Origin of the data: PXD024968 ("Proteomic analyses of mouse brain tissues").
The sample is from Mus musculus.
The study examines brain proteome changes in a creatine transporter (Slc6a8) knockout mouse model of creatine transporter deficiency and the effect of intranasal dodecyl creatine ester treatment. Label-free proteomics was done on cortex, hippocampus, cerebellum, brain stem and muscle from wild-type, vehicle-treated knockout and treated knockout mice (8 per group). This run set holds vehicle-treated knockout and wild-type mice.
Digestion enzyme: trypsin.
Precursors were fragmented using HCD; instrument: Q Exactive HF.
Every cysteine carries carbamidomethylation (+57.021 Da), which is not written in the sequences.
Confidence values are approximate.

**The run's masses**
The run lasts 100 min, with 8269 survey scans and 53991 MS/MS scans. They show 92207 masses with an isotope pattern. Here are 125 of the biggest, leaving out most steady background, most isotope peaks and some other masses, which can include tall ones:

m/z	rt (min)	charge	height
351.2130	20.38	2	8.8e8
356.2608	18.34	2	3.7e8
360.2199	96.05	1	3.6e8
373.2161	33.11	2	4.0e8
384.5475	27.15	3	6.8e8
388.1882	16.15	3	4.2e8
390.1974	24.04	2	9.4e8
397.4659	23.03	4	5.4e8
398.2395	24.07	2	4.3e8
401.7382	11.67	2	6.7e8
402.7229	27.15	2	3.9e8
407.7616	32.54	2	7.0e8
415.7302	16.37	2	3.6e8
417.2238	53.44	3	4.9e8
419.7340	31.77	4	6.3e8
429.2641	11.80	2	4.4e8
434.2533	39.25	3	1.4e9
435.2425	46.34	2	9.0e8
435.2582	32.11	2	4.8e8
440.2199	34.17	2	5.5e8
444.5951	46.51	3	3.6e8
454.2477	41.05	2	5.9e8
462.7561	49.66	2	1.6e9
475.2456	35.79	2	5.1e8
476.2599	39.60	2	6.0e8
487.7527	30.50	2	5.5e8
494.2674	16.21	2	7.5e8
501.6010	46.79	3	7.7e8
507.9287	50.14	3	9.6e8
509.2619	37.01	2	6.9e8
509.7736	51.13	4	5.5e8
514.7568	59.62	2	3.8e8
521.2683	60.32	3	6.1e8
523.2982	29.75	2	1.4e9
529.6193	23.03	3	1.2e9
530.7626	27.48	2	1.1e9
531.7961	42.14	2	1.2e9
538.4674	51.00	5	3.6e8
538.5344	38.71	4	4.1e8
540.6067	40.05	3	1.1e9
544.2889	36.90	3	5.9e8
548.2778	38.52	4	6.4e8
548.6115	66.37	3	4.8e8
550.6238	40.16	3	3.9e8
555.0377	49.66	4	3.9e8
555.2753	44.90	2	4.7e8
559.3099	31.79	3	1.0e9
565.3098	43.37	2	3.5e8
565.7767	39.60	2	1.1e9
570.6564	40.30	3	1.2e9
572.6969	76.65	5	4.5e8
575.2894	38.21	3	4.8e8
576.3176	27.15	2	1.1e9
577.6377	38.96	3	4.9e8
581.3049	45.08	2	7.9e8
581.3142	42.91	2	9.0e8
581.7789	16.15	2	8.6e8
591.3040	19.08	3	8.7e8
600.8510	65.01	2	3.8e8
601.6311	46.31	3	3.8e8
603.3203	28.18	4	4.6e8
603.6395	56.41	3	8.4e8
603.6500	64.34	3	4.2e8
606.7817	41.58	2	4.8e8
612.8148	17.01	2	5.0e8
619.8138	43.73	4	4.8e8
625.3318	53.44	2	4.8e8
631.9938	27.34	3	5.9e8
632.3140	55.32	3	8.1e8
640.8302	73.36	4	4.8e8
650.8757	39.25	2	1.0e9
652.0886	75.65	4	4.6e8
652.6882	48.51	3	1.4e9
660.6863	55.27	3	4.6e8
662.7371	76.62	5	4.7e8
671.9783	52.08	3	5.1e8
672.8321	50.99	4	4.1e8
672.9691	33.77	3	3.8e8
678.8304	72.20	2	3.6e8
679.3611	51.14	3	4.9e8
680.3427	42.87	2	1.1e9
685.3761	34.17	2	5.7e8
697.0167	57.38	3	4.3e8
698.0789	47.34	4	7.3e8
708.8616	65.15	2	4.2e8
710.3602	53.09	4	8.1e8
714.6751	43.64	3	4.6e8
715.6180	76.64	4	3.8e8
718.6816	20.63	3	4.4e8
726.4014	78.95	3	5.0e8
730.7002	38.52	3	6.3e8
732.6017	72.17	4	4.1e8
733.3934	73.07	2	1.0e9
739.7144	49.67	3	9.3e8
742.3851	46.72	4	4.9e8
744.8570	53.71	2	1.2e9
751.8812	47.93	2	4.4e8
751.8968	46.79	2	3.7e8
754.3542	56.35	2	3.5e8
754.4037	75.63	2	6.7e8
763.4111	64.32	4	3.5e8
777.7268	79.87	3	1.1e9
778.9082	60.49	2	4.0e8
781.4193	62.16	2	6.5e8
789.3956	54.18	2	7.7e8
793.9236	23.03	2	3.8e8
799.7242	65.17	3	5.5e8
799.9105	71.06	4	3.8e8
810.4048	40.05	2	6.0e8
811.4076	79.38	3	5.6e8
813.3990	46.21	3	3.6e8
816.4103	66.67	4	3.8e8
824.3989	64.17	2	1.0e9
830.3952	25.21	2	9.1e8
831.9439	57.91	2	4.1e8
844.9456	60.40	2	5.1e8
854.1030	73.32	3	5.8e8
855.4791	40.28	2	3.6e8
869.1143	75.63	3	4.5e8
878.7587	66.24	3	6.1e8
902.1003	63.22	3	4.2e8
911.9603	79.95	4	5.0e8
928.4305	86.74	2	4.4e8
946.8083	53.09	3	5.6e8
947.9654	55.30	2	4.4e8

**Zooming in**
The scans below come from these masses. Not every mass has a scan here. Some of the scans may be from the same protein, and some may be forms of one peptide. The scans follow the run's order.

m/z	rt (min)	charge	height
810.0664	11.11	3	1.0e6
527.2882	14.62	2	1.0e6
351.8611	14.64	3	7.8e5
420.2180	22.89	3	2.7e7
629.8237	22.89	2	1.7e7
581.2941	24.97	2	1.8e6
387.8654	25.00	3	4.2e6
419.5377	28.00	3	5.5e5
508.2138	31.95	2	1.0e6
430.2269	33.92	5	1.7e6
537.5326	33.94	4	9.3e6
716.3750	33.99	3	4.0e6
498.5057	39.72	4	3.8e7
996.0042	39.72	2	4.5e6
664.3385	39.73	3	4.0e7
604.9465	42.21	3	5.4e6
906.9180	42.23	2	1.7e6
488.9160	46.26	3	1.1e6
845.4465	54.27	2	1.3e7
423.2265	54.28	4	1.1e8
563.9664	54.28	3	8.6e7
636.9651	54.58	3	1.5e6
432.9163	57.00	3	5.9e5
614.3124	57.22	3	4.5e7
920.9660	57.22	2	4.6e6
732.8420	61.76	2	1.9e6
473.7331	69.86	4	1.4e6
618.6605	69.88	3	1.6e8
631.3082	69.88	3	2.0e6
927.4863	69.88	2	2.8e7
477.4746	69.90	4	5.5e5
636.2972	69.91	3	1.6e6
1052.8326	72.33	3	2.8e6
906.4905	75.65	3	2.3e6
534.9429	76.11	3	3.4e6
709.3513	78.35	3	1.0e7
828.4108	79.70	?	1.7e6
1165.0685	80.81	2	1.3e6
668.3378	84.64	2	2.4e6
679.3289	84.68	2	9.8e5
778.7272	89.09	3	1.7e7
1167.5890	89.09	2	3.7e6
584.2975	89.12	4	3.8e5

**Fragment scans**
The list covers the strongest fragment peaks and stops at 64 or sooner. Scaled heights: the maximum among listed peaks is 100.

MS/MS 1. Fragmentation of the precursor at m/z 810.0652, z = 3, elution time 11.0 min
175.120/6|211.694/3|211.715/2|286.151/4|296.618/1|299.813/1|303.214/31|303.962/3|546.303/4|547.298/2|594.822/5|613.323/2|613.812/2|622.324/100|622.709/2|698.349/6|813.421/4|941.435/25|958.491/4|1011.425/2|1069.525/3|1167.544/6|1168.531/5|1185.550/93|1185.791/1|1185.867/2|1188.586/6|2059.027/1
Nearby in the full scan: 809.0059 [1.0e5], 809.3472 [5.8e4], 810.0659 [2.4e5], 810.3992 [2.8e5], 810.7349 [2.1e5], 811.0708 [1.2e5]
Likeliest peptide: no reliable match

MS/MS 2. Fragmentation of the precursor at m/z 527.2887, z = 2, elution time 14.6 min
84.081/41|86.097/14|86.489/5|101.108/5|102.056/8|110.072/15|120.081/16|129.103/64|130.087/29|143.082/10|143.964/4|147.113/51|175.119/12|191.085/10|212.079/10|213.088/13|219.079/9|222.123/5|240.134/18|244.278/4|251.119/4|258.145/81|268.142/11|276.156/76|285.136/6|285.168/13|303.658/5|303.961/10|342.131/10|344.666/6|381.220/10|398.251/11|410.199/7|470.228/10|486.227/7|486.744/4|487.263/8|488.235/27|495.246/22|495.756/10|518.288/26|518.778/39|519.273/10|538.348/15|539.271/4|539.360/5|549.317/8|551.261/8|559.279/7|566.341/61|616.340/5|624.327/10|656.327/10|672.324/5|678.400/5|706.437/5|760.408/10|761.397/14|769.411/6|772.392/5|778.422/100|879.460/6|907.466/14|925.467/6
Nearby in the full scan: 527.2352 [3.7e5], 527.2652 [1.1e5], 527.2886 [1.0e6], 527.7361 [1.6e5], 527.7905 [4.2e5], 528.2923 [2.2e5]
Likeliest peptide: QRLPAPDEK
Posterior probability: 0.99
Source protein: Glycogen phosphorylase, muscle form (Pygm, Q9WUB3)
Fragment assignments: 84.081 imm. K-NH3, 86.097 imm. L/I, 101.108 imm. K, 102.056 imm. E, 129.103 y(1)-H2O, 130.087 y(1)-NH3, 147.113 y(1), 213.088 internal PD, 258.145 y(2)-H2O, 268.142 b(2)-NH3, 276.156 y(2), 285.168 b(2), 342.131 internal PDE, 398.251 b(3), 470.228 y(4)-H2O, 488.235 y(4), 518.288 p-H2O(2+), 518.778 p-NH3(2+), 538.348 a(5), 549.317 b(5)-NH3, 566.341 b(5), 656.327 y(6), 760.408 b(7)-H2O, 761.397 b(7)-NH3, 769.411 y(7), 778.422 b(7), 907.466 b(8)

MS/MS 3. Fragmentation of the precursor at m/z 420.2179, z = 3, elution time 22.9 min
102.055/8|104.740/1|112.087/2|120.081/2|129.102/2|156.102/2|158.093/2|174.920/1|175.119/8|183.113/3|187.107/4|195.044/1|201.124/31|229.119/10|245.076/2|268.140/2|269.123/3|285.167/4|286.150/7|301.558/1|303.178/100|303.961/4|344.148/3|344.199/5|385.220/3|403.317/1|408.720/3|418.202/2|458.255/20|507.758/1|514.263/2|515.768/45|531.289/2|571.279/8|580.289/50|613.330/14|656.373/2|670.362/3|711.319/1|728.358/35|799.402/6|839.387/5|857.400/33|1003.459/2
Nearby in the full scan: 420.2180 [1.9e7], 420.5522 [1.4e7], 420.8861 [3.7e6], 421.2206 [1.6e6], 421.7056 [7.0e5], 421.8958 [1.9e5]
Likeliest peptide: VEDVERLDQR
Posterior probability: 0.99
Source protein: Glycogen phosphorylase, muscle form (Pygm, Q9WUB3)
Fragment assignments: 102.055 imm. E, 112.087 imm. R-NH3, 158.093 y(1)-NH3, 175.119 y(1), 201.124 a(2), 229.119 b(2), 245.076 internal ED, 285.167 y(2)-H2O, 286.150 y(2)-NH3, 303.178 y(2), 344.148 b(3), 344.199 y(5)(2+), 385.220 internal VER, 408.720 y(6)(2+), 418.202 y(3), 458.255 y(7)(2+), 514.263 y(4)-NH3, 515.768 y(8)(2+), 531.289 y(4), 571.279 y(9)-H2O(2+), 580.289 y(9)(2+), 670.362 y(5)-NH3, 728.358 b(6), 799.402 y(6)-NH3

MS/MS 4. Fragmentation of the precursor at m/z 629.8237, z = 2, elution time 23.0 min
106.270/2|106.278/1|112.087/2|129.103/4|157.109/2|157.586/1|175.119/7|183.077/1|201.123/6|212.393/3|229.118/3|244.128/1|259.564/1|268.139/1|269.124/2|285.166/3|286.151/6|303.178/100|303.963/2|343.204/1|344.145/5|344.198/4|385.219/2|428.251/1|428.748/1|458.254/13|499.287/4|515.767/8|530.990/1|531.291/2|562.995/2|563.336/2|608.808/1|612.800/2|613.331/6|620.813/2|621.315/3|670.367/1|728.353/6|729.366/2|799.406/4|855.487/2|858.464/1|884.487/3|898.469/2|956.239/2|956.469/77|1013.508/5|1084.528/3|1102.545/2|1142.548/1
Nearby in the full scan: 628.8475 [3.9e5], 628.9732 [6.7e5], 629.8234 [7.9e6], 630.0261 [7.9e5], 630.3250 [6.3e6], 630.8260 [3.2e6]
The same neutral mass as scan 3, in a different charge state and at about the same time. Recurring here: scan 3's b(3), b(6), y(1), y(2), y(4), y(5)(2+), y(7)(2+) and y(8)(2+).
Likeliest peptide: VEDVERLDQR
Posterior probability: 0.99
Source protein: Glycogen phosphorylase, muscle form (Pygm, Q9WUB3)
Fragment assignments: 112.087 imm. R-NH3, 157.109 y(1)-H2O, 175.119 y(1), 201.123 a(2), 229.118 b(2), 285.166 y(2)-H2O, 286.151 y(2)-NH3, 303.178 y(2), 344.145 b(3), 344.198 y(5)(2+), 385.219 internal VER, 458.254 y(7)(2+), 515.767 y(8)(2+), 531.291 y(4), 620.813 p-H2O(2+), 621.315 p-NH3(2+), 670.367 y(5)-NH3, 728.353 b(6), 799.406 y(6)-NH3, 898.469 y(7)-NH3, 956.469 b(8), 1013.508 y(8)-NH3, 1084.528 b(9), 1142.548 y(9)-NH3

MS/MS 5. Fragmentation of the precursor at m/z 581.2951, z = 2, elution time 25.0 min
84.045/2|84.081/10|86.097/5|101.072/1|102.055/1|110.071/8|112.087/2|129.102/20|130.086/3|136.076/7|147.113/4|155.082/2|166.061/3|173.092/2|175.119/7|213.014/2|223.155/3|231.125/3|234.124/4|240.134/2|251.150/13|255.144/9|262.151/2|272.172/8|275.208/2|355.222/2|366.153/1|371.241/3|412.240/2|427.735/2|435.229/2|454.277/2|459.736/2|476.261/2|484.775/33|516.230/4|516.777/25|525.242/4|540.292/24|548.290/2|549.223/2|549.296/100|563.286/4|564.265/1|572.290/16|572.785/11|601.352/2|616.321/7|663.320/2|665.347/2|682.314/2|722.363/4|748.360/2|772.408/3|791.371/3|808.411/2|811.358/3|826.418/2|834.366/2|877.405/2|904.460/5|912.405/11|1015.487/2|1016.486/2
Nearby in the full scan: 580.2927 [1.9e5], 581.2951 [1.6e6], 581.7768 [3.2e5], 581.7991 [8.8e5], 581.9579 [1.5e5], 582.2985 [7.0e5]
Likeliest peptide: EPNRFM[+15.9949]VPR
Posterior probability: 0.99
Source protein: Glycogen phosphorylase, muscle form (Pygm, Q9WUB3)
Fragment assignments: 84.045 imm. E-H2O, 102.055 a(1), 112.087 imm. R-NH3, 175.119 y(1), 255.144 y(2)-NH3, 272.172 y(2), 371.241 y(3), 454.277 y(4)-CH4SO, 459.736 y(7)-NH3(2+), 484.775 y(8)-CH4SO(2+), 516.777 y(8)(2+), 549.296 p-CH4SO(2+), 572.290 p-H2O(2+), 572.785 p-NH3(2+), 665.347 y(5), 826.418 b(7)-CH4SO

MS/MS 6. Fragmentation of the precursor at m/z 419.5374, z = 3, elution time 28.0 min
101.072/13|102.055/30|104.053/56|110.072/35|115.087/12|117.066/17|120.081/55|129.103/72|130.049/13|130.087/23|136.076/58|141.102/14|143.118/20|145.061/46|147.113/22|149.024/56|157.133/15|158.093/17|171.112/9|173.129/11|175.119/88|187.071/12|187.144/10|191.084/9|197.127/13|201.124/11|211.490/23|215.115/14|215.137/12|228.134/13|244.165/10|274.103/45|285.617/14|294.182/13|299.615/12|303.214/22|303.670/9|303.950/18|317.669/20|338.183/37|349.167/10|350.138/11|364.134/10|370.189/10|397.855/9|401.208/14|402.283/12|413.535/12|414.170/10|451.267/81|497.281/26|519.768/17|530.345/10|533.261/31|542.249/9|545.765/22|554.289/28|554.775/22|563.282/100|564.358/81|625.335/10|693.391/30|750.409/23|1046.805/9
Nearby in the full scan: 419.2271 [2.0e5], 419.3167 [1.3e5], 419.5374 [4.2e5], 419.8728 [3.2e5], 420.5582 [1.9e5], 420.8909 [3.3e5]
Likeliest peptide: MSLVEEGAVKR plus a calcium ion in place of two protons (+37.947 Da), site not determined
Posterior probability: 0.90
Source protein: Glycogen phosphorylase, muscle form (Pygm, Q9WUB3)
Fragment assignments: 102.055 imm. E, 104.053 imm. M, 158.093 y(1)-NH3, 175.119 y(1), 191.084 a(2), 228.134 internal GAV, 303.214 y(2), 349.167 y(6)(2+), 402.283 y(3), 413.535 p-H2O(3+), 519.768 y(9)(2+), 530.345 y(5), 554.775 y(10)-NH3(2+), 563.282 y(10)(2+)

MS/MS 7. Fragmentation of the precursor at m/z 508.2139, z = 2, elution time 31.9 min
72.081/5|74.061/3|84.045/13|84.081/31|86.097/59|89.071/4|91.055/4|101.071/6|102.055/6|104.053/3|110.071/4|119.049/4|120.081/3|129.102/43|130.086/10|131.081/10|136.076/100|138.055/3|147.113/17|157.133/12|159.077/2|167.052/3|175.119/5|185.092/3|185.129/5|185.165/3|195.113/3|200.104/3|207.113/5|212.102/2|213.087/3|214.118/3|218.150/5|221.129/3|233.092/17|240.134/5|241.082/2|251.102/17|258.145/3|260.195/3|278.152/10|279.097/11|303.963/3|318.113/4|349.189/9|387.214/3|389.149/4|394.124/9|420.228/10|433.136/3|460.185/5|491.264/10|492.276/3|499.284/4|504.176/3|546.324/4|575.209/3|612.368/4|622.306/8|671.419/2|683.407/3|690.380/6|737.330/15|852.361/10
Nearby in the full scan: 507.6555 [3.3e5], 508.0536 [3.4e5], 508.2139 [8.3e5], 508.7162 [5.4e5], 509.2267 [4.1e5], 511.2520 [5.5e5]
Likeliest peptide: YDDMAAAMK
Posterior probability: 0.99
Source protein: 14-3-3 protein gamma (Ywhag, P61982) (or a close relative)
Fragment assignments: 84.081 imm. K-NH3, 104.053 imm. M, 129.102 y(1)-H2O, 130.086 y(1)-NH3, 136.076 imm. Y, 147.113 y(1), 214.118 internal AAA, 251.102 a(2), 278.152 y(2), 279.097 b(2), 318.113 internal DMA, 349.189 y(3), 389.149 internal DMAA, 394.124 b(3), 420.228 y(4), 433.136 internal DDMA, 491.264 y(5), 622.306 y(6), 737.330 y(7), 852.361 y(8)

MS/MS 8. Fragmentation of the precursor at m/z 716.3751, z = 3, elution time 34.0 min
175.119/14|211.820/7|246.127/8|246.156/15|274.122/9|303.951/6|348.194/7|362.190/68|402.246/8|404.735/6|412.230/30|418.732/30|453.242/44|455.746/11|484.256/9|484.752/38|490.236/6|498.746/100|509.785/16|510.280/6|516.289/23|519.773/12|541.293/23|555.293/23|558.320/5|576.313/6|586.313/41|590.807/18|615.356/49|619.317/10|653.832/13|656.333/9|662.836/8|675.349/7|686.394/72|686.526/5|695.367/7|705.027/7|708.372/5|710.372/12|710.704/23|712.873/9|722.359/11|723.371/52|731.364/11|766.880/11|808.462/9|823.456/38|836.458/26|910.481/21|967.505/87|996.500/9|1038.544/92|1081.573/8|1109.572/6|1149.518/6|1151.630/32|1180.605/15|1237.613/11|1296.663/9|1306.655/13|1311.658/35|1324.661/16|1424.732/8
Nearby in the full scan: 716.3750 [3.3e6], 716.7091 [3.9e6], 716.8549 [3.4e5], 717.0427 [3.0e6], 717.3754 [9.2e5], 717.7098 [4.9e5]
Likeliest peptide: RINMAHLCIAGSHAVNGVAR
Posterior probability: 0.99
Source protein: Glycogen phosphorylase, muscle form (Pygm, Q9WUB3)
Fragment assignments: 175.119 y(1), 246.127 internal LC-CO, 246.156 y(2), 274.122 internal LC, 362.190 b(6)(2+), 402.246 y(4), 412.230 y(8)(2+), 418.732 b(7)(2+), 455.746 y(9)(2+), 484.256 y(10)(2+), 490.236 b(8)-NH3(2+), 498.746 b(8)(2+), 516.289 y(5), 519.773 y(11)(2+), 555.293 b(9)(2+), 558.320 a(5), 576.313 y(12)(2+), 586.313 b(5), 590.807 b(10)(2+), 615.356 y(6), 619.317 b(11)(2+), 653.832 b(12)-H2O(2+), 656.333 y(13)(2+), 662.836 b(12)(2+), 686.394 y(7), 710.372 p-H2O(3+), 710.704 p-NH3(3+), 712.873 y(14)(2+), 722.359 b(13)-H2O(2+), 723.371 b(6), 731.364 b(13)(2+), 766.880 b(14)(2+), 808.462 a(7), 823.456 y(8), 836.458 b(7), 910.481 y(9), 967.505 y(10), 1038.544 y(11), 1081.573 a(9), 1109.572 b(9), 1151.630 y(12), 1180.605 b(10), 1296.663 a(12), 1306.655 b(12)-H2O, 1311.658 y(13), 1324.661 b(12), 1424.732 y(14)

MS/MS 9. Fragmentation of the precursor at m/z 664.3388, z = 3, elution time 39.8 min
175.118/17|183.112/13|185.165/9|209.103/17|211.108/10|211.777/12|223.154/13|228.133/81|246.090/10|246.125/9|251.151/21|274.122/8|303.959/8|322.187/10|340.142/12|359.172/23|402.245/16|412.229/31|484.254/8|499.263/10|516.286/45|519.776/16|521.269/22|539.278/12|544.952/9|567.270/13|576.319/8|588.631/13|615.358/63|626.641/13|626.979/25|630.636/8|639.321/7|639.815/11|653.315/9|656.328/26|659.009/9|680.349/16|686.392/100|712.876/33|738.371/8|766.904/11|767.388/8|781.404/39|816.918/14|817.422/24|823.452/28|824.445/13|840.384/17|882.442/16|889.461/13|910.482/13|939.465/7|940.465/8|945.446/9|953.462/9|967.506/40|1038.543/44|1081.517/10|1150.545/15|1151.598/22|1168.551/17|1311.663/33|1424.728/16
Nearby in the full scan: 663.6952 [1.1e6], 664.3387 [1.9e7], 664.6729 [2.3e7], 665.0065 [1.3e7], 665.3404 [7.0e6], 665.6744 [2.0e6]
Relative to scan 8, this peptide measures about 156.11 Da lighter. The peaks in common include that scan's y(10)(2+), y(11), y(11)(2+), y(12)(2+), y(13), y(13)(2+), y(14) and y(14)(2+). Shifted by that mass, divided by the ion's charge: scan 8's b(6) to 567.270 (b(5) here), b(7) to 680.349 (b(6) here), b(9) to 953.462 (b(8) here), b(12) to 1168.551 (b(11) here), b(13)(2+) to 653.315 (b(12)(2+) here).
Likeliest peptide: INMAHLCIAGSHAVNGVAR
Posterior probability: 0.99
Source protein: Glycogen phosphorylase, muscle form (Pygm, Q9WUB3)
Fragment assignments: 175.118 y(1), 209.103 internal AH, 211.108 b(2)-NH3, 223.154 internal HL-CO, 228.133 b(2), 246.090 internal NM, 246.125 internal LC-CO, 251.151 internal HL, 274.122 internal LC, 322.187 internal AHL, 340.142 internal MAH, 359.172 b(3), 402.245 y(4), 412.229 y(8)(2+), 484.254 y(10)(2+), 499.263 y(5)-NH3, 516.286 y(5), 519.776 y(11)(2+), 539.278 a(5), 544.952 y(16)(3+), 567.270 b(5), 576.319 y(12)(2+), 588.631 y(17)(3+), 615.358 y(6), 626.641 y(18)(3+), 626.979 y(18)(3+) 13C, 653.315 b(12)(2+), 656.328 y(13)(2+), 680.349 b(6), 686.392 y(7), 712.876 y(14)(2+), 738.371 b(14)(2+), 781.404 y(15)(2+), 816.918 y(16)(2+), 817.422 y(16)(2+) 13C, 823.452 y(8), 840.384 b(7), 882.442 y(17)(2+), 910.482 y(9), 939.465 y(18)(2+), 953.462 b(8), 967.506 y(10), 1038.543 y(11), 1081.517 b(10), 1150.545 b(11)-H2O, 1168.551 b(11), 1311.663 y(13), 1424.728 y(14)

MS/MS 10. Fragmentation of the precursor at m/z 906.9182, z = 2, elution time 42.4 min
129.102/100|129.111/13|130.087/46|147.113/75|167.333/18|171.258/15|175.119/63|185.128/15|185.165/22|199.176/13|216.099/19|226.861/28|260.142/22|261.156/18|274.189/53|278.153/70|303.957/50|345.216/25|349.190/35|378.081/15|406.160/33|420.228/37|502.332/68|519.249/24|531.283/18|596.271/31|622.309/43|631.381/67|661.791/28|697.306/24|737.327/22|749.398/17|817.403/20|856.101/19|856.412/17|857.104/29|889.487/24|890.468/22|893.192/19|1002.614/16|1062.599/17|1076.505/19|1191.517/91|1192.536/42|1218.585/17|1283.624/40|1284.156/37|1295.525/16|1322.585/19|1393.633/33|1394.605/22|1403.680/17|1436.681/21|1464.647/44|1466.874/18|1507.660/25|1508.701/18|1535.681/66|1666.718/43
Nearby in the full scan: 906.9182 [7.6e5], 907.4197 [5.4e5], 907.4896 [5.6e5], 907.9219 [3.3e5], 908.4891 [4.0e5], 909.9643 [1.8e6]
Compared with scan 7, this peptide measures about 797.41 Da heavier. The peaks in common include that scan's y(1), y(2), y(3), y(4), y(6) and y(7). Moved by the same mass: scan 7's b(2) to 1076.505 (b(9) here), b(3) to 1191.517 (b(10) here).
Likeliest peptide: LAEQAERYDDMAAAMK
Posterior probability: 0.99
Source protein: 14-3-3 protein gamma (Ywhag, P61982) (or a close relative)
Fragment assignments: 129.102 y(1)-H2O, 130.087 y(1)-NH3, 147.113 y(1), 185.128 b(2), 260.142 y(2)-H2O, 278.153 y(2), 349.190 y(3), 420.228 y(4), 596.271 b(10)(2+), 622.309 y(6), 661.791 b(11)(2+), 697.306 b(12)(2+), 737.327 y(7), 1076.505 b(9), 1191.517 b(10), 1322.585 b(11), 1464.647 b(13), 1535.681 b(14), 1666.718 b(15)

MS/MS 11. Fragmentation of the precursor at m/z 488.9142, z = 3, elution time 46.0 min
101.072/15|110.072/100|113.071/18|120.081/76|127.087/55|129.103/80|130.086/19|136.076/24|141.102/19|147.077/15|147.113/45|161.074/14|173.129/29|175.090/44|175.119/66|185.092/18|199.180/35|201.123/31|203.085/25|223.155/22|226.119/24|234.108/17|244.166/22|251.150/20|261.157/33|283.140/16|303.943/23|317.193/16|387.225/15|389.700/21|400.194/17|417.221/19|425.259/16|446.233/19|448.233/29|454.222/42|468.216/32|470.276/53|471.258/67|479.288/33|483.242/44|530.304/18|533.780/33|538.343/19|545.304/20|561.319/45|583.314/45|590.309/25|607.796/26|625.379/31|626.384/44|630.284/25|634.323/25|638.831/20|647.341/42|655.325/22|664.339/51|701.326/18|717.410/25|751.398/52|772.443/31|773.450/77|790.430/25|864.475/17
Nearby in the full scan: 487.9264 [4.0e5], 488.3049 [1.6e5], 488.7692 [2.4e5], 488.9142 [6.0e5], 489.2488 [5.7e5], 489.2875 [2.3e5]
Likeliest peptide: HLQIIYEINQR and a calcium ion in place of two protons (+37.947 Da), position not fixed by the fragments
Posterior probability: 0.90
Source protein: Glycogen phosphorylase, muscle form (Pygm, Q9WUB3)
Fragment assignments: 101.072 imm. Q, 110.072 imm. H, 136.076 imm. Y, 175.119 y(1), 223.155 a(2), 251.150 b(2), 400.194 y(3)-NH3, 417.221 y(3), 468.216 b(7)(2+), 483.242 p-NH3(3+), 530.304 y(4), 607.796 y(9)(2+), 655.325 y(10)-H2O(2+), 664.339 y(10)(2+)

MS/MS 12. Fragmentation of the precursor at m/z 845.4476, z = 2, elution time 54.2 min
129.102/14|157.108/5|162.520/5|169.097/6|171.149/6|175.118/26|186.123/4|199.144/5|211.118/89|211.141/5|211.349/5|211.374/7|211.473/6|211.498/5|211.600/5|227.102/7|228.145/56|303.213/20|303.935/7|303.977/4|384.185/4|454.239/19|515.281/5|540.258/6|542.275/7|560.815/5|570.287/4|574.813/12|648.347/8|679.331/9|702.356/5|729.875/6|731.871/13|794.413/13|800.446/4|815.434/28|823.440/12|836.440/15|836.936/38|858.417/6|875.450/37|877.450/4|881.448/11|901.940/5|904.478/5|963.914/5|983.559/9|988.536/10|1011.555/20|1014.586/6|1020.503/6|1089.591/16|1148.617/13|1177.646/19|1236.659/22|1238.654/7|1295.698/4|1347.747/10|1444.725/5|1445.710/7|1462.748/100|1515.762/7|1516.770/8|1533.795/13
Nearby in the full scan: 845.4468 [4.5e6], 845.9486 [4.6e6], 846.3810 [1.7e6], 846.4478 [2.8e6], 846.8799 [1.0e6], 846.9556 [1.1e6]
Likeliest peptide: ARPEFTLPVHFYGR
Posterior probability: 0.99
Source protein: Glycogen phosphorylase, muscle form (Pygm, Q9WUB3)
Fragment assignments: 157.108 y(1)-H2O, 175.118 y(1), 211.118 b(2)-NH3, 227.102 internal PE, 228.145 b(2), 454.239 b(4), 542.275 y(4), 574.813 b(10)(2+), 648.347 b(11)(2+), 679.331 y(5), 702.356 b(6), 729.875 b(12)(2+), 731.871 y(12)(2+), 815.434 b(7), 836.440 p-H2O(2+), 836.936 p-NH3(2+), 858.417 y(7)-NH3, 875.450 y(7), 983.559 a(9), 988.536 y(8), 1011.555 b(9), 1089.591 y(9), 1148.617 b(10), 1236.659 y(10), 1295.698 b(11), 1444.725 y(12)-H2O, 1445.710 y(12)-NH3, 1462.748 y(12), 1515.762 b(13), 1516.770 b(13) 13C

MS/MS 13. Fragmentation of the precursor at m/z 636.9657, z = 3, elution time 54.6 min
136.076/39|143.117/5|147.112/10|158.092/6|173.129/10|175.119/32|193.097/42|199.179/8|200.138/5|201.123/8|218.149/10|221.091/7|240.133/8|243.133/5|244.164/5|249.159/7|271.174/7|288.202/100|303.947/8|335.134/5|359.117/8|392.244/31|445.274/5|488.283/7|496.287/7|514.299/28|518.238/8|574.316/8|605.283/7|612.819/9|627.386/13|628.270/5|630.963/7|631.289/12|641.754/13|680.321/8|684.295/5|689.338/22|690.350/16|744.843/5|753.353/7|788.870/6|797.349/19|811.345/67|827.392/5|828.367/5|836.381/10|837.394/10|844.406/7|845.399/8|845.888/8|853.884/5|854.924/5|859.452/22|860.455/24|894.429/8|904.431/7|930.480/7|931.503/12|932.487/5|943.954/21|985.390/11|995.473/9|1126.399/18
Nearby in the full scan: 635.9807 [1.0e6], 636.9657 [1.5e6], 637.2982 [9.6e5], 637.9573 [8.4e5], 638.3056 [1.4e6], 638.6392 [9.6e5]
Likeliest peptide: GYNAQEYYDRIPELR, carrying a sodium ion in place of a proton (+21.982 Da) at an undetermined site
Posterior probability: 0.90
Source protein: Glycogen phosphorylase, muscle form (Pygm, Q9WUB3)
Fragment assignments: 136.076 imm. Y, 158.092 y(1)-NH3, 175.119 y(1), 193.097 a(2), 221.091 b(2), 243.133 internal EL, 271.174 y(2)-NH3, 288.202 y(2), 335.134 b(3), 392.244 y(6)(2+), 496.287 y(4)-H2O, 514.299 y(4), 612.819 y(9)(2+), 627.386 y(5), 630.963 p-H2O(3+), 631.289 p-NH3(3+), 641.754 b(10)(2+), 811.345 b(13)(2+), 836.381 y(13)-NH3(2+), 1126.399 b(9)

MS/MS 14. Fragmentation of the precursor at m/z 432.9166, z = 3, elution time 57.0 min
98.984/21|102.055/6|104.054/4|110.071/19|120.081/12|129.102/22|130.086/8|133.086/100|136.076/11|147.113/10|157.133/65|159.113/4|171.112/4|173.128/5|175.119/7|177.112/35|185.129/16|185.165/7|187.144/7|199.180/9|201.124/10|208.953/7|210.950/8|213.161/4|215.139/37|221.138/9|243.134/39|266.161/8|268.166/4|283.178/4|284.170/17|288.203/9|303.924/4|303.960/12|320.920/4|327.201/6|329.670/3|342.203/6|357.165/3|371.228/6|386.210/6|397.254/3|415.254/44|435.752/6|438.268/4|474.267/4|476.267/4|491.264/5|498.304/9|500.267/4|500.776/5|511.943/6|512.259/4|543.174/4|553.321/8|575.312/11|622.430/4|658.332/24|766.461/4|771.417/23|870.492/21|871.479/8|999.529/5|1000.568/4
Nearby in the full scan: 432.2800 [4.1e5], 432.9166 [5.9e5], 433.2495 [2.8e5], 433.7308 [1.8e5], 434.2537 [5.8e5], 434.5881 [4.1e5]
Likeliest peptide: ALLEVICTLHK
Posterior probability: 0.99
Source protein: Phosphorylase b kinase gamma catalytic chain, skeletal muscle/heart isoform (Phkg1, P07934)
Fragment assignments: 102.055 imm. E, 110.071 imm. H, 129.102 y(1)-H2O, 130.086 y(1)-NH3, 147.113 y(1), 157.133 a(2), 185.129 b(2), 266.161 y(2)-H2O, 284.170 y(2), 329.670 y(5)(2+), 342.203 internal LEV, 386.210 y(6)(2+), 397.254 y(3), 435.752 y(7)(2+), 491.264 y(8)-H2O(2+), 498.304 y(4), 500.267 y(8)(2+), 658.332 y(5), 771.417 y(6), 870.492 y(7), 999.529 y(8)

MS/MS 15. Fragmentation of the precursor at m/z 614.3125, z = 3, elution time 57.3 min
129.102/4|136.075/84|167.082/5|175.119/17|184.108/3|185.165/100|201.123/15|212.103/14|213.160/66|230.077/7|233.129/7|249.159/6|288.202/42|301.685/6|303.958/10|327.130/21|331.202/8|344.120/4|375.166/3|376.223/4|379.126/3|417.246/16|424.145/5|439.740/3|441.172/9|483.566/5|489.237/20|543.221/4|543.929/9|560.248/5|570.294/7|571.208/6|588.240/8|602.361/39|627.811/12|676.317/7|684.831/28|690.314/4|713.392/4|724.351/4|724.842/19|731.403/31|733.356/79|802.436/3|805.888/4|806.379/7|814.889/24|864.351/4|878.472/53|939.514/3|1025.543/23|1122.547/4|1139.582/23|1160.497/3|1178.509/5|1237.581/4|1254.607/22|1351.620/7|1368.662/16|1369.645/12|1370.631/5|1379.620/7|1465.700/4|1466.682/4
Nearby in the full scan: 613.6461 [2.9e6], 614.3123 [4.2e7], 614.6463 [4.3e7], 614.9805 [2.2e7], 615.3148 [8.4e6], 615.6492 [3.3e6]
Likeliest peptide: VLYPNDNFFEGKELR
Posterior probability: 0.99
Source protein: Glycogen phosphorylase, muscle form (Pygm, Q9WUB3) (or a close relative)
Fragment assignments: 136.075 imm. Y, 175.119 y(1), 184.108 internal PN-CO, 185.165 a(2), 212.103 internal PN, 213.160 b(2), 230.077 internal ND, 288.202 y(2), 301.685 y(5)(2+), 327.130 internal PND, 344.120 internal NDN, 375.166 internal YPN, 376.223 b(3), 417.246 y(3), 439.740 y(7)(2+), 441.172 internal PNDN, 489.237 y(12)(3+), 570.294 y(9)(2+), 588.240 internal PNDNF, 602.361 y(5), 627.811 y(10)(2+), 676.317 y(11)-NH3(2+), 684.831 y(11)(2+), 713.392 y(6)-H2O, 724.351 y(12)-H2O(2+), 724.842 y(12)-NH3(2+), 731.403 y(6), 733.356 y(12)(2+), 805.888 y(13)-H2O(2+), 806.379 y(13)-NH3(2+), 814.889 y(13)(2+), 878.472 y(7), 1025.543 y(8), 1122.547 y(9)-NH3, 1139.582 y(9), 1237.581 y(10)-NH3, 1254.607 y(10), 1351.620 y(11)-NH3, 1368.662 y(11), 1465.700 y(12)

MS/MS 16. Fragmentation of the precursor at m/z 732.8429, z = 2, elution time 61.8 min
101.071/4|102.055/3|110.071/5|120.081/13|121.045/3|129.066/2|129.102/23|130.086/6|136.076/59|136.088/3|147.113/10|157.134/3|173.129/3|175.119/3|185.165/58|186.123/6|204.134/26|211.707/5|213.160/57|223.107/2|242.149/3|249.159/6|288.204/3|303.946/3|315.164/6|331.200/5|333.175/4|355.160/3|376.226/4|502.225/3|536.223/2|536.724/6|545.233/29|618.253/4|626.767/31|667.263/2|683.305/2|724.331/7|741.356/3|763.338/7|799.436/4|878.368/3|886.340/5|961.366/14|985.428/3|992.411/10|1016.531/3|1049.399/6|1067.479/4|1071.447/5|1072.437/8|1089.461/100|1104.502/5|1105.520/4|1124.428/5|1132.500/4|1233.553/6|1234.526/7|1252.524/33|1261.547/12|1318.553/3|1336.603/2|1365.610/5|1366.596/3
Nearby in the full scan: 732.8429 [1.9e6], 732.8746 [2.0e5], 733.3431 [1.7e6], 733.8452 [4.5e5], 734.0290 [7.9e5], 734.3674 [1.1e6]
Against scan 15, the neutral mass is about 376.24 Da lighter. Recurring here: scan 15's b(2) and b(3). Shifted by that mass, divided by the ion's charge: scan 15's y(10) to 878.368 (y(7) here), y(11) to 992.411 (y(8) here), y(12) to 1089.461 (y(9) here), y(12)(2+) to 545.233 (y(9)(2+) here), y(13)(2+) to 626.767 (y(10)(2+) here).
Likeliest peptide: VLYPNDNFFEGK plus a sodium ion in place of a proton (+21.982 Da), site not determined
Posterior probability: 0.90
Source protein: Glycogen phosphorylase, muscle form (Pygm, Q9WUB3) (or a close relative)
Fragment assignments: 102.055 imm. E, 120.081 imm. F, 129.102 y(1)-H2O, 130.086 y(1)-NH3, 136.076 imm. Y, 147.113 y(1), 185.165 a(2), 186.123 y(2)-H2O, 204.134 y(2), 213.160 b(2), 315.164 y(3)-H2O, 333.175 y(3), 376.226 b(3), 536.223 y(9)-H2O(2+), 536.724 y(9)-NH3(2+), 545.233 y(9)(2+), 618.253 y(10)-NH3(2+), 626.767 y(10)(2+), 683.305 y(11)(2+), 724.331 b(6), 741.356 y(6), 878.368 y(7), 985.428 b(8), 992.411 y(8), 1071.447 y(9)-H2O, 1072.437 y(9)-NH3, 1089.461 y(9), 1132.500 b(9), 1233.553 a(10), 1234.526 y(10)-H2O, 1252.524 y(10), 1261.547 b(10), 1318.553 b(11), 1365.610 y(11)

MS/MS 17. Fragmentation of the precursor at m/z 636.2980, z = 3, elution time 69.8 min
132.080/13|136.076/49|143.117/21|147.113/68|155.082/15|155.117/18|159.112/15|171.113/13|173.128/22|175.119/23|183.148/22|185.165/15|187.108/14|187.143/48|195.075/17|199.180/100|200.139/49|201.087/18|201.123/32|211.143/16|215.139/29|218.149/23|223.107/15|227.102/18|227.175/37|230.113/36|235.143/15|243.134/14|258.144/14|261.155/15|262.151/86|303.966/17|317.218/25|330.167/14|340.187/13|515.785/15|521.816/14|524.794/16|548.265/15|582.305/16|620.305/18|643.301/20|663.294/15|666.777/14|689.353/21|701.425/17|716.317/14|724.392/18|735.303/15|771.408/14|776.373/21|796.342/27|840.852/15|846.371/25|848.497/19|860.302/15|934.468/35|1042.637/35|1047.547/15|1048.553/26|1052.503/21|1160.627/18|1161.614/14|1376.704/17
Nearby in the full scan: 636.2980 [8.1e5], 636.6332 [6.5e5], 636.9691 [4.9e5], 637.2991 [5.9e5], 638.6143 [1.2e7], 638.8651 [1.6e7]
Likeliest peptide: LLSYVDDEAFIRDVAK and an iron(III) ion in place of three protons (+52.911 Da), position not fixed by the fragments
Posterior probability: 0.90
Source protein: Glycogen phosphorylase, muscle form (Pygm, Q9WUB3)
Fragment assignments: 136.076 imm. Y, 147.113 y(1), 159.112 y(3)(2+), 199.180 a(2), 200.139 y(2)-H2O, 201.123 y(2)-NH3, 218.149 y(2), 227.175 b(2), 317.218 y(3), 515.785 y(9)-H2O(2+), 524.794 y(9)(2+), 582.305 y(10)(2+), 701.425 y(6), 840.852 y(14)(2+), 848.497 y(7)

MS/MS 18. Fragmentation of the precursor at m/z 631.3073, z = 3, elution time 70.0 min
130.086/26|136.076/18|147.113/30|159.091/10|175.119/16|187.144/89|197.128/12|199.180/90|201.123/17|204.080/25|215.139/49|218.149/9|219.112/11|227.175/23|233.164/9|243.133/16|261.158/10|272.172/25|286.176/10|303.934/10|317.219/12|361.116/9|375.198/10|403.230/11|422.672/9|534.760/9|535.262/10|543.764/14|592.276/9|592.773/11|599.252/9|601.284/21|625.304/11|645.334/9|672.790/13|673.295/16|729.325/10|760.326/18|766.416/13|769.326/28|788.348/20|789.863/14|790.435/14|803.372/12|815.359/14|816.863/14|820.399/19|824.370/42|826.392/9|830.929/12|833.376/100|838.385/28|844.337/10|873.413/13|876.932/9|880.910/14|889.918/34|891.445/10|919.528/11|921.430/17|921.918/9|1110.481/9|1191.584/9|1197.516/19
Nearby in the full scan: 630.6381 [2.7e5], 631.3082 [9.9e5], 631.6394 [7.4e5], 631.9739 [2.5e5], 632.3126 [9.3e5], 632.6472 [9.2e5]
Relative to scan 17, this peptide measures about 14.97 Da lighter. The peaks in common include that scan's b(2), y(1), y(2) and y(3). Moved by the same mass, divided by the ion's charge: that scan's y(14)(2+) to 833.376.
Likeliest peptide: LLSYVDDEAFIRDVAK, carrying a calcium ion in place of two protons (+37.947 Da) at an undetermined site
Posterior probability: 0.90
Source protein: Glycogen phosphorylase, muscle form (Pygm, Q9WUB3)
Fragment assignments: 130.086 y(1)-NH3, 136.076 imm. Y, 147.113 y(1), 199.180 a(2), 201.123 y(2)-NH3, 218.149 y(2), 219.112 internal AF, 227.175 b(2), 233.164 internal FI-CO, 261.158 internal FI, 317.219 y(3), 625.304 p-H2O(3+), 729.325 b(6), 788.348 b(13)(2+), 789.863 y(13)(2+), 824.370 y(14)-H2O(2+), 833.376 y(14)(2+), 844.337 b(7), 873.413 b(15)(2+), 880.910 y(15)-H2O(2+), 889.918 y(15)(2+), 919.528 y(8)

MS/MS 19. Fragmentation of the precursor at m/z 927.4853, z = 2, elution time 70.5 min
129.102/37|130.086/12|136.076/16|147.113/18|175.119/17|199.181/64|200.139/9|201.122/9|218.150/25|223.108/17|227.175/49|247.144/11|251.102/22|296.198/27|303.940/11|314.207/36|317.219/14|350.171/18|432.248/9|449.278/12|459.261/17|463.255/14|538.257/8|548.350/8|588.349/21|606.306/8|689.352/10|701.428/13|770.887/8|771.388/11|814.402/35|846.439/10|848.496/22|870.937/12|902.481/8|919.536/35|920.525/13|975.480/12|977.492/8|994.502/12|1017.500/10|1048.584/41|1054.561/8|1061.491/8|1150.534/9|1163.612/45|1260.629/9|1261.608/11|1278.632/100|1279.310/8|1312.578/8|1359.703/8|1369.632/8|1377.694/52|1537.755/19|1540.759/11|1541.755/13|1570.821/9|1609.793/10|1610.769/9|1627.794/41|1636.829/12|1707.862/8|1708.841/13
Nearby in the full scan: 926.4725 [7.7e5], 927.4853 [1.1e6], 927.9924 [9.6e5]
Compared with scan 18, the neutral mass is about 37.94 Da lighter. Shared peaks include that scan's b(2), y(1), y(2), y(3) and y(8). Moved by the same mass, divided by the ion's charge: scan 18's y(13)(2+) to 770.887, y(14)(2+) to 814.402, y(15)(2+) to 870.937.
Likeliest peptide: LLSYVDDEAFIRDVAK
Posterior probability: 0.99
Source protein: Glycogen phosphorylase, muscle form (Pygm, Q9WUB3)
Fragment assignments: 129.102 y(1)-H2O, 130.086 y(1)-NH3, 136.076 imm. Y, 147.113 y(1), 199.181 a(2), 200.139 y(2)-H2O, 201.122 y(2)-NH3, 218.150 y(2), 223.108 internal SY-CO, 227.175 b(2), 251.102 internal SY, 296.198 b(3)-H2O, 314.207 b(3), 317.219 y(3), 350.171 internal SYV, 432.248 y(4), 459.261 b(4)-H2O, 463.255 internal LSYV, 588.349 y(5), 689.352 y(12)(2+), 701.428 y(6), 770.887 y(13)(2+), 771.388 y(13)(2+) 13C, 814.402 y(14)(2+), 848.496 y(7), 870.937 y(15)(2+), 919.536 y(8), 1048.584 y(9), 1163.612 y(10), 1260.629 y(11)-H2O, 1261.608 y(11)-NH3, 1278.632 y(11), 1359.703 y(12)-H2O, 1377.694 y(12), 1537.755 b(13), 1540.759 y(13), 1541.755 y(13) 13C, 1609.793 y(14)-H2O, 1610.769 y(14)-NH3, 1627.794 y(14), 1636.829 b(14), 1707.862 b(15)

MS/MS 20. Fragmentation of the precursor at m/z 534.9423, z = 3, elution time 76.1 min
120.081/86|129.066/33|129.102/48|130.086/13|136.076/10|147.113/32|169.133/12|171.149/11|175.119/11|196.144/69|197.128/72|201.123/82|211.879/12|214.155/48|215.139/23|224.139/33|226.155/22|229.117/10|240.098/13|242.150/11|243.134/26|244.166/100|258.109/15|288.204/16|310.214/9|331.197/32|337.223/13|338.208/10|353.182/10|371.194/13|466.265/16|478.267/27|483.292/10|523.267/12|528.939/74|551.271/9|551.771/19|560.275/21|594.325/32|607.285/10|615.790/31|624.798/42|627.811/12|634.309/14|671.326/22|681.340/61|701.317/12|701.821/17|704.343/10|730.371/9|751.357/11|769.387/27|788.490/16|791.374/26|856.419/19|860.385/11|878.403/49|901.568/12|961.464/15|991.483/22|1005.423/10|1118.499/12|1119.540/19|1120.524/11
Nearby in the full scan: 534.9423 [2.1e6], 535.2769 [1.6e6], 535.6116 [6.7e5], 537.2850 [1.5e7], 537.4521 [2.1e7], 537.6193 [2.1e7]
Likeliest peptide: no confident match

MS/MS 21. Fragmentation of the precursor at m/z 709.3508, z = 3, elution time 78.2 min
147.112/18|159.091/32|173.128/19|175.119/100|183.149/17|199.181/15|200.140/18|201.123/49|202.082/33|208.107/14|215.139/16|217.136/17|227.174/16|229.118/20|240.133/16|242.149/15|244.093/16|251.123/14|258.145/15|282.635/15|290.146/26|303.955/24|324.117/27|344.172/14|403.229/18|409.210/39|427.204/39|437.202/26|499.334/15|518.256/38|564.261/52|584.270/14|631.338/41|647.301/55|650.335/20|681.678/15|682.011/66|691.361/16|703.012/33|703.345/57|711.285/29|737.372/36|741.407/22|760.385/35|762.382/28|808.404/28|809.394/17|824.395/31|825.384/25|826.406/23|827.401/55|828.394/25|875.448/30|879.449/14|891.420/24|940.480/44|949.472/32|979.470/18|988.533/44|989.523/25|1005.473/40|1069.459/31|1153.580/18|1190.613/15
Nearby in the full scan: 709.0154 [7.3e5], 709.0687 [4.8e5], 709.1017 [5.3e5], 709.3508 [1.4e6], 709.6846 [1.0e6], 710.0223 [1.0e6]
Likeliest peptide: QPDLFKDIVNMLM[+15.9949]HHDR picked at isotope +1
Posterior probability: 0.85
Other possibilities: QPDLFKDIVNM[+15.9949]LMHHDR picked at isotope +1 (prob. 0.05)
Same sequence; the site is what is uncertain.
Source protein: Glycogen phosphorylase, muscle form (Pygm, Q9WUB3)
Fragment assignments under the best match: 175.119 y(1), 208.107 b(2)-H2O, 282.635 y(4)(2+), 290.146 y(2), 324.117 b(3)-NH3, 427.204 y(3), 437.202 b(4)-NH3, 564.261 y(4), 584.270 b(5)-NH3, 647.301 y(5)-CH4SO, 703.012 p-H2O(3+), 703.345 p-NH3(3+), 711.285 y(5), 760.385 y(6)-CH4SO, 824.395 y(6), 826.406 b(7)-H2O, 827.401 b(7)-NH3, 891.420 y(7)-CH4SO, 940.480 b(8)-NH3, 1005.473 y(8)-CH4SO, 1069.459 y(8), 1153.580 b(10)-NH3

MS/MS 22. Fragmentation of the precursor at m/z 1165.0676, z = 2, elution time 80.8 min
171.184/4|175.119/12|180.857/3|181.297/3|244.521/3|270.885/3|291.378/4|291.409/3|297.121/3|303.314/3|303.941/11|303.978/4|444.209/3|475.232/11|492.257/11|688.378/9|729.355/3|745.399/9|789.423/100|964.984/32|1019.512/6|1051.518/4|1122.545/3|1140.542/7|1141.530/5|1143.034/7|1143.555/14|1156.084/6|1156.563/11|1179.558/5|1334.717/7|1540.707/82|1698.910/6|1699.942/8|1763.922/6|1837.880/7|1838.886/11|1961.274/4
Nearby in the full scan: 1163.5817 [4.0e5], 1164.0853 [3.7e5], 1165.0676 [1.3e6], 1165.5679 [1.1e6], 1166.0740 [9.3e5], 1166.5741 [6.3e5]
Likeliest peptide: WVDTQVVLAMPYDTPVPGYR with a sodium ion in place of a proton (+21.982 Da); the site is not settled
Posterior probability: 0.40
Source protein: Glycogen phosphorylase, muscle form (Pygm, Q9WUB3), if the peptide is right
Fragment assignments: 175.119 y(1), 444.209 internal VDTQ, 475.232 y(4)-NH3, 492.257 y(4), 688.378 y(6), 729.355 b(6), 789.423 y(7), 964.984 y(17)(2+), 1156.563 p-NH3(2+), 1540.707 b(13), 1837.880 b(16), 1838.886 b(16) 13C

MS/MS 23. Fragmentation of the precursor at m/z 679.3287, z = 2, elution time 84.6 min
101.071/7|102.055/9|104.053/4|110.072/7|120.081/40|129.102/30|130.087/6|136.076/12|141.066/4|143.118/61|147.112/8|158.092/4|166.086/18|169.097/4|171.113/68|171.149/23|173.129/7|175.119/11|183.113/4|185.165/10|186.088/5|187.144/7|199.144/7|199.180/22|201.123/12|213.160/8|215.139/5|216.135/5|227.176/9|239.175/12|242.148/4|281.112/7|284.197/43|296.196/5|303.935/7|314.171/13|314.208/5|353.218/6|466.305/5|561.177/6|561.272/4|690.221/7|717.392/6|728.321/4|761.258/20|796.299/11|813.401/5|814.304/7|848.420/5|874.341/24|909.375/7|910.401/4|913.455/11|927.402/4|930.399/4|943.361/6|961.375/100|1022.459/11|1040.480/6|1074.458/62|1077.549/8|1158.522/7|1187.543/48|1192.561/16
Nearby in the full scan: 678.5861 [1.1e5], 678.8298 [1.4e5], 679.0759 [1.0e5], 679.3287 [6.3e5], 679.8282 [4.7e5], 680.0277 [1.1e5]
Likeliest peptide: AVLLSLAEEEDF with a sodium ion in place of a proton (+21.982 Da) (unlocalised)
Posterior probability: 0.90
Source protein: Phosphorylase b kinase gamma catalytic chain, skeletal muscle/heart isoform (Phkg1, P07934)
Fragment assignments: 102.055 imm. E, 120.081 imm. F, 143.118 a(2), 166.086 y(1), 171.113 b(2), 173.129 internal LS-CO, 183.113 internal LS-H2O, 185.165 internal VL-CO, 199.180 internal LL-CO, 201.123 internal LS, 213.160 internal VL, 227.176 internal LL, 281.112 y(2), 284.197 b(3), 296.196 internal LLS-H2O, 314.171 internal LAE, 314.208 internal LLS, 466.305 b(5)-H2O, 561.177 y(4), 690.221 y(5), 761.258 y(6), 874.341 y(7), 943.361 y(8)-H2O, 961.375 y(8), 1074.458 y(9), 1077.549 b(10), 1187.543 y(10), 1192.561 b(11)

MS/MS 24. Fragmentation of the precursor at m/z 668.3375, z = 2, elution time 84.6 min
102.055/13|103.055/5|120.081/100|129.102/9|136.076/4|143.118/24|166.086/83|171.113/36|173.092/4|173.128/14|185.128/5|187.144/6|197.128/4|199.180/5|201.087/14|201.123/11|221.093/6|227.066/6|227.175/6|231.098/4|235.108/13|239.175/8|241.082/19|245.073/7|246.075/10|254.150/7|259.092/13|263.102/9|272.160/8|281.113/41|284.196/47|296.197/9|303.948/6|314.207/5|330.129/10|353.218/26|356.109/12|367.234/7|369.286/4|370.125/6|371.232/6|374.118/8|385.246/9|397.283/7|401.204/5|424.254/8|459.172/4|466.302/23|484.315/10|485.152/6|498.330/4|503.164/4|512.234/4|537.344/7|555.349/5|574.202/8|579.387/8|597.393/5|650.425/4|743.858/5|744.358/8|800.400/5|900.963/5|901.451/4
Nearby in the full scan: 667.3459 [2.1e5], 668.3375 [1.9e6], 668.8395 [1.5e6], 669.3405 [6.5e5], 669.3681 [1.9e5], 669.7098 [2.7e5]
Against scan 23, the neutral mass is about 21.98 Da lighter. The peaks in common include scan 23's b(2), b(3), y(1) and y(2).
Likeliest peptide: AVLLSLAEEEDF
Posterior probability: 0.99
Source protein: Phosphorylase b kinase gamma catalytic chain, skeletal muscle/heart isoform (Phkg1, P07934)
Fragment assignments: 102.055 imm. E, 120.081 imm. F, 143.118 a(2), 166.086 y(1), 171.113 b(2), 173.092 internal AE-CO, 173.128 internal LS-CO, 185.128 internal LA, 199.180 internal LL-CO, 201.087 internal AE, 201.123 internal LS, 227.175 internal LL, 231.098 internal EE-CO, 241.082 internal EE-H2O, 254.150 internal SLA-H2O, 259.092 internal EE, 263.102 y(2)-H2O, 272.160 internal SLA, 281.113 y(2), 284.196 b(3), 296.197 internal LLS-H2O, 314.207 internal LLS, 330.129 internal AEE, 356.109 internal EED-H2O, 369.286 a(4), 374.118 internal EED, 385.246 internal LSLA, 397.283 b(4), 401.204 internal SLAE, 459.172 internal AEEE, 466.302 b(5)-H2O, 484.315 b(5), 503.164 internal EEED, 579.387 b(6)-H2O, 597.393 b(6), 650.425 b(7)-H2O

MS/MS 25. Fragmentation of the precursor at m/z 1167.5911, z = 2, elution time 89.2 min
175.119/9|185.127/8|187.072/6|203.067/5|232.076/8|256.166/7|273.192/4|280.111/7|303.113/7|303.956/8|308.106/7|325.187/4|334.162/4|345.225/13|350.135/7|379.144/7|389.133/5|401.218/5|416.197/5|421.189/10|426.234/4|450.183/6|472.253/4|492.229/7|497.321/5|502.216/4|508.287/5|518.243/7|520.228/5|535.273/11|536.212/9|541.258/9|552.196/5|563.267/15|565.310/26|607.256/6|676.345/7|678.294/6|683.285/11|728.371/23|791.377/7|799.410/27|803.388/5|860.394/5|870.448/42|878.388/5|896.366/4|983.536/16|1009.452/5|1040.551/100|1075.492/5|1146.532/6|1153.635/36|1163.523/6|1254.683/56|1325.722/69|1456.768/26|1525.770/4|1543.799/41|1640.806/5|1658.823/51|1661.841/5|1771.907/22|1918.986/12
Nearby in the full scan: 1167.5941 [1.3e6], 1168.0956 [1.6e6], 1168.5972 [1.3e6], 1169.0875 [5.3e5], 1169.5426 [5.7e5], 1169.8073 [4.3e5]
Likeliest peptide: LAACFLDSMATLGLAAYGYGIR
Posterior probability: 0.90
Source protein: Glycogen phosphorylase, muscle form (Pygm, Q9WUB3) (or a close relative)
Fragment assignments: 175.119 y(1), 185.127 b(2), 203.067 internal DS, 232.076 internal AC, 256.166 b(3), 280.111 internal CF-CO, 303.113 internal AAC, 308.106 internal CF, 345.225 y(3), 379.144 internal ACF, 416.197 b(4), 421.189 internal CFL, 450.183 internal AACF, 492.229 internal ACFL, 508.287 y(4), 535.273 a(5), 563.267 b(5), 565.310 y(5), 676.345 b(6), 728.371 y(6), 791.377 b(7), 799.410 y(7), 860.394 b(8)-H2O, 870.448 y(8), 983.536 y(9), 1009.452 b(9), 1040.551 y(10), 1153.635 y(11), 1163.523 b(11)-H2O, 1254.683 y(12), 1325.722 y(13), 1456.768 y(14), 1525.770 y(15)-H2O, 1543.799 y(15), 1640.806 y(16)-H2O, 1658.823 y(16), 1771.907 y(17), 1918.986 y(18)

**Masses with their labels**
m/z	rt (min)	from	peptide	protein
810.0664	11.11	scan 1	unassigned	-
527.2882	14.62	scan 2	QRLPAPDEK	Pygm
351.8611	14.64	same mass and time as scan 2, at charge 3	QRLPAPDEK	Pygm
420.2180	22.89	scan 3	VEDVERLDQR	Pygm
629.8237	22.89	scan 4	VEDVERLDQR	Pygm
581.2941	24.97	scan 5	EPNRFM[+15.9949]VPR	Pygm
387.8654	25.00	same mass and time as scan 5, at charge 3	EPNRFM[+15.9949]VPR	Pygm
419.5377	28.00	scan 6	MSLVEEGAVKR plus a calcium ion in place of two protons (+37.947 Da), site not determined	Pygm
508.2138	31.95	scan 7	YDDMAAAMK	Ywhag (or a close relative)
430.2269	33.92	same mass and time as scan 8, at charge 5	RINMAHLCIAGSHAVNGVAR	Pygm
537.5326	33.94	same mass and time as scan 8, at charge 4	RINMAHLCIAGSHAVNGVAR	Pygm
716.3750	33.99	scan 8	RINMAHLCIAGSHAVNGVAR	Pygm
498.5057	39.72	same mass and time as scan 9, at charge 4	INMAHLCIAGSHAVNGVAR	Pygm
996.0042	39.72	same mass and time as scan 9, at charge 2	INMAHLCIAGSHAVNGVAR	Pygm
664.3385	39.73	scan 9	INMAHLCIAGSHAVNGVAR	Pygm
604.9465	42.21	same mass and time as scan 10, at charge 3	LAEQAERYDDMAAAMK	Ywhag (or a close relative)
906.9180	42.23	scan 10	LAEQAERYDDMAAAMK	Ywhag (or a close relative)
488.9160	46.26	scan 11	HLQIIYEINQR with a calcium ion in place of two protons (+37.947 Da); the site is not settled	Pygm
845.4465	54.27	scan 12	ARPEFTLPVHFYGR	Pygm
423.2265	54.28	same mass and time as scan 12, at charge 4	ARPEFTLPVHFYGR	Pygm
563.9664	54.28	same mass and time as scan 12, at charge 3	ARPEFTLPVHFYGR	Pygm
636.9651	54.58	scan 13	GYNAQEYYDRIPELR and a sodium ion in place of a proton (+21.982 Da), position not fixed by the fragments	Pygm
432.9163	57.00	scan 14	ALLEVICTLHK	Phkg1
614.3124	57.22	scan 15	VLYPNDNFFEGKELR	Pygm (or a close relative)
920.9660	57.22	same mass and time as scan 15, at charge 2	VLYPNDNFFEGKELR	Pygm (or a close relative)
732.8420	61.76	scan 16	VLYPNDNFFEGK with a sodium ion in place of a proton (+21.982 Da) (unlocalised)	Pygm (or a close relative)
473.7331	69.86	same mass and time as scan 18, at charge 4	LLSYVDDEAFIRDVAK plus a calcium ion in place of two protons (+37.947 Da), site not determined	Pygm
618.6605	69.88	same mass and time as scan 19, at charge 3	LLSYVDDEAFIRDVAK	Pygm
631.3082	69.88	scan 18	LLSYVDDEAFIRDVAK, carrying a calcium ion in place of two protons (+37.947 Da) at an undetermined site	Pygm
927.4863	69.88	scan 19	LLSYVDDEAFIRDVAK	Pygm
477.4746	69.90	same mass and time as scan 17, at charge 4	LLSYVDDEAFIRDVAK plus an iron(III) ion in place of three protons (+52.911 Da), site not determined	Pygm
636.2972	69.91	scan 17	LLSYVDDEAFIRDVAK and an iron(III) ion in place of three protons (+52.911 Da), position not fixed by the fragments	Pygm
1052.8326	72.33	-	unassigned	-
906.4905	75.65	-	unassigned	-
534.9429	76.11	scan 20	unassigned	-
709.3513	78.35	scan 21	QPDLFKDIVNMLM[+15.9949]HHDR picked at isotope +1 (site uncertain)	Pygm
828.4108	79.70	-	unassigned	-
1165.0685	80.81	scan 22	WVDTQVVLAMPYDTPVPGYR, carrying a sodium ion in place of a proton (+21.982 Da) at an undetermined site (only a guess)	Pygm, if the peptide is right
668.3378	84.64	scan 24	AVLLSLAEEEDF	Phkg1
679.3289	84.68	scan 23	AVLLSLAEEEDF and a sodium ion in place of a proton (+21.982 Da), position not fixed by the fragments	Phkg1
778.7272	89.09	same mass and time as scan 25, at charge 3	LAACFLDSMATLGLAAYGYGIR	Pygm (or a close relative)
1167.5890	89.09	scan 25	LAACFLDSMATLGLAAYGYGIR	Pygm (or a close relative)
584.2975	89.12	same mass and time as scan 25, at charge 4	LAACFLDSMATLGLAAYGYGIR	Pygm (or a close relative)

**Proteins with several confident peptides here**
- Scans 2, 3, 4, 5, 6, 8, 9, 11, 12, 13, 15, 16, 17, 18, 19, 21 and 25: 14 peptides of Glycogen phosphorylase, muscle form (Pygm, Q9WUB3). These scans cover residues 140-161, 193-206, 279-293, 400-410, 429-458, 522-537, 594-602, 716-740, 755-771 and 833-841 of its 842 residues. 3 of the peptides could also come from a close relative. Scan 22 may belong here too.
- Scans 7 and 10: 2 peptides of 14-3-3 protein gamma (Ywhag, P61982). These scans cover residues 13-28 of its 247 residues. Each could also come from a close relative.
- Scans 14, 23 and 24: 2 peptides of Phosphorylase b kinase gamma catalytic chain, skeletal muscle/heart isoform (Phkg1, P07934). These scans cover residues 133-143 and 377-388 of its 388 residues.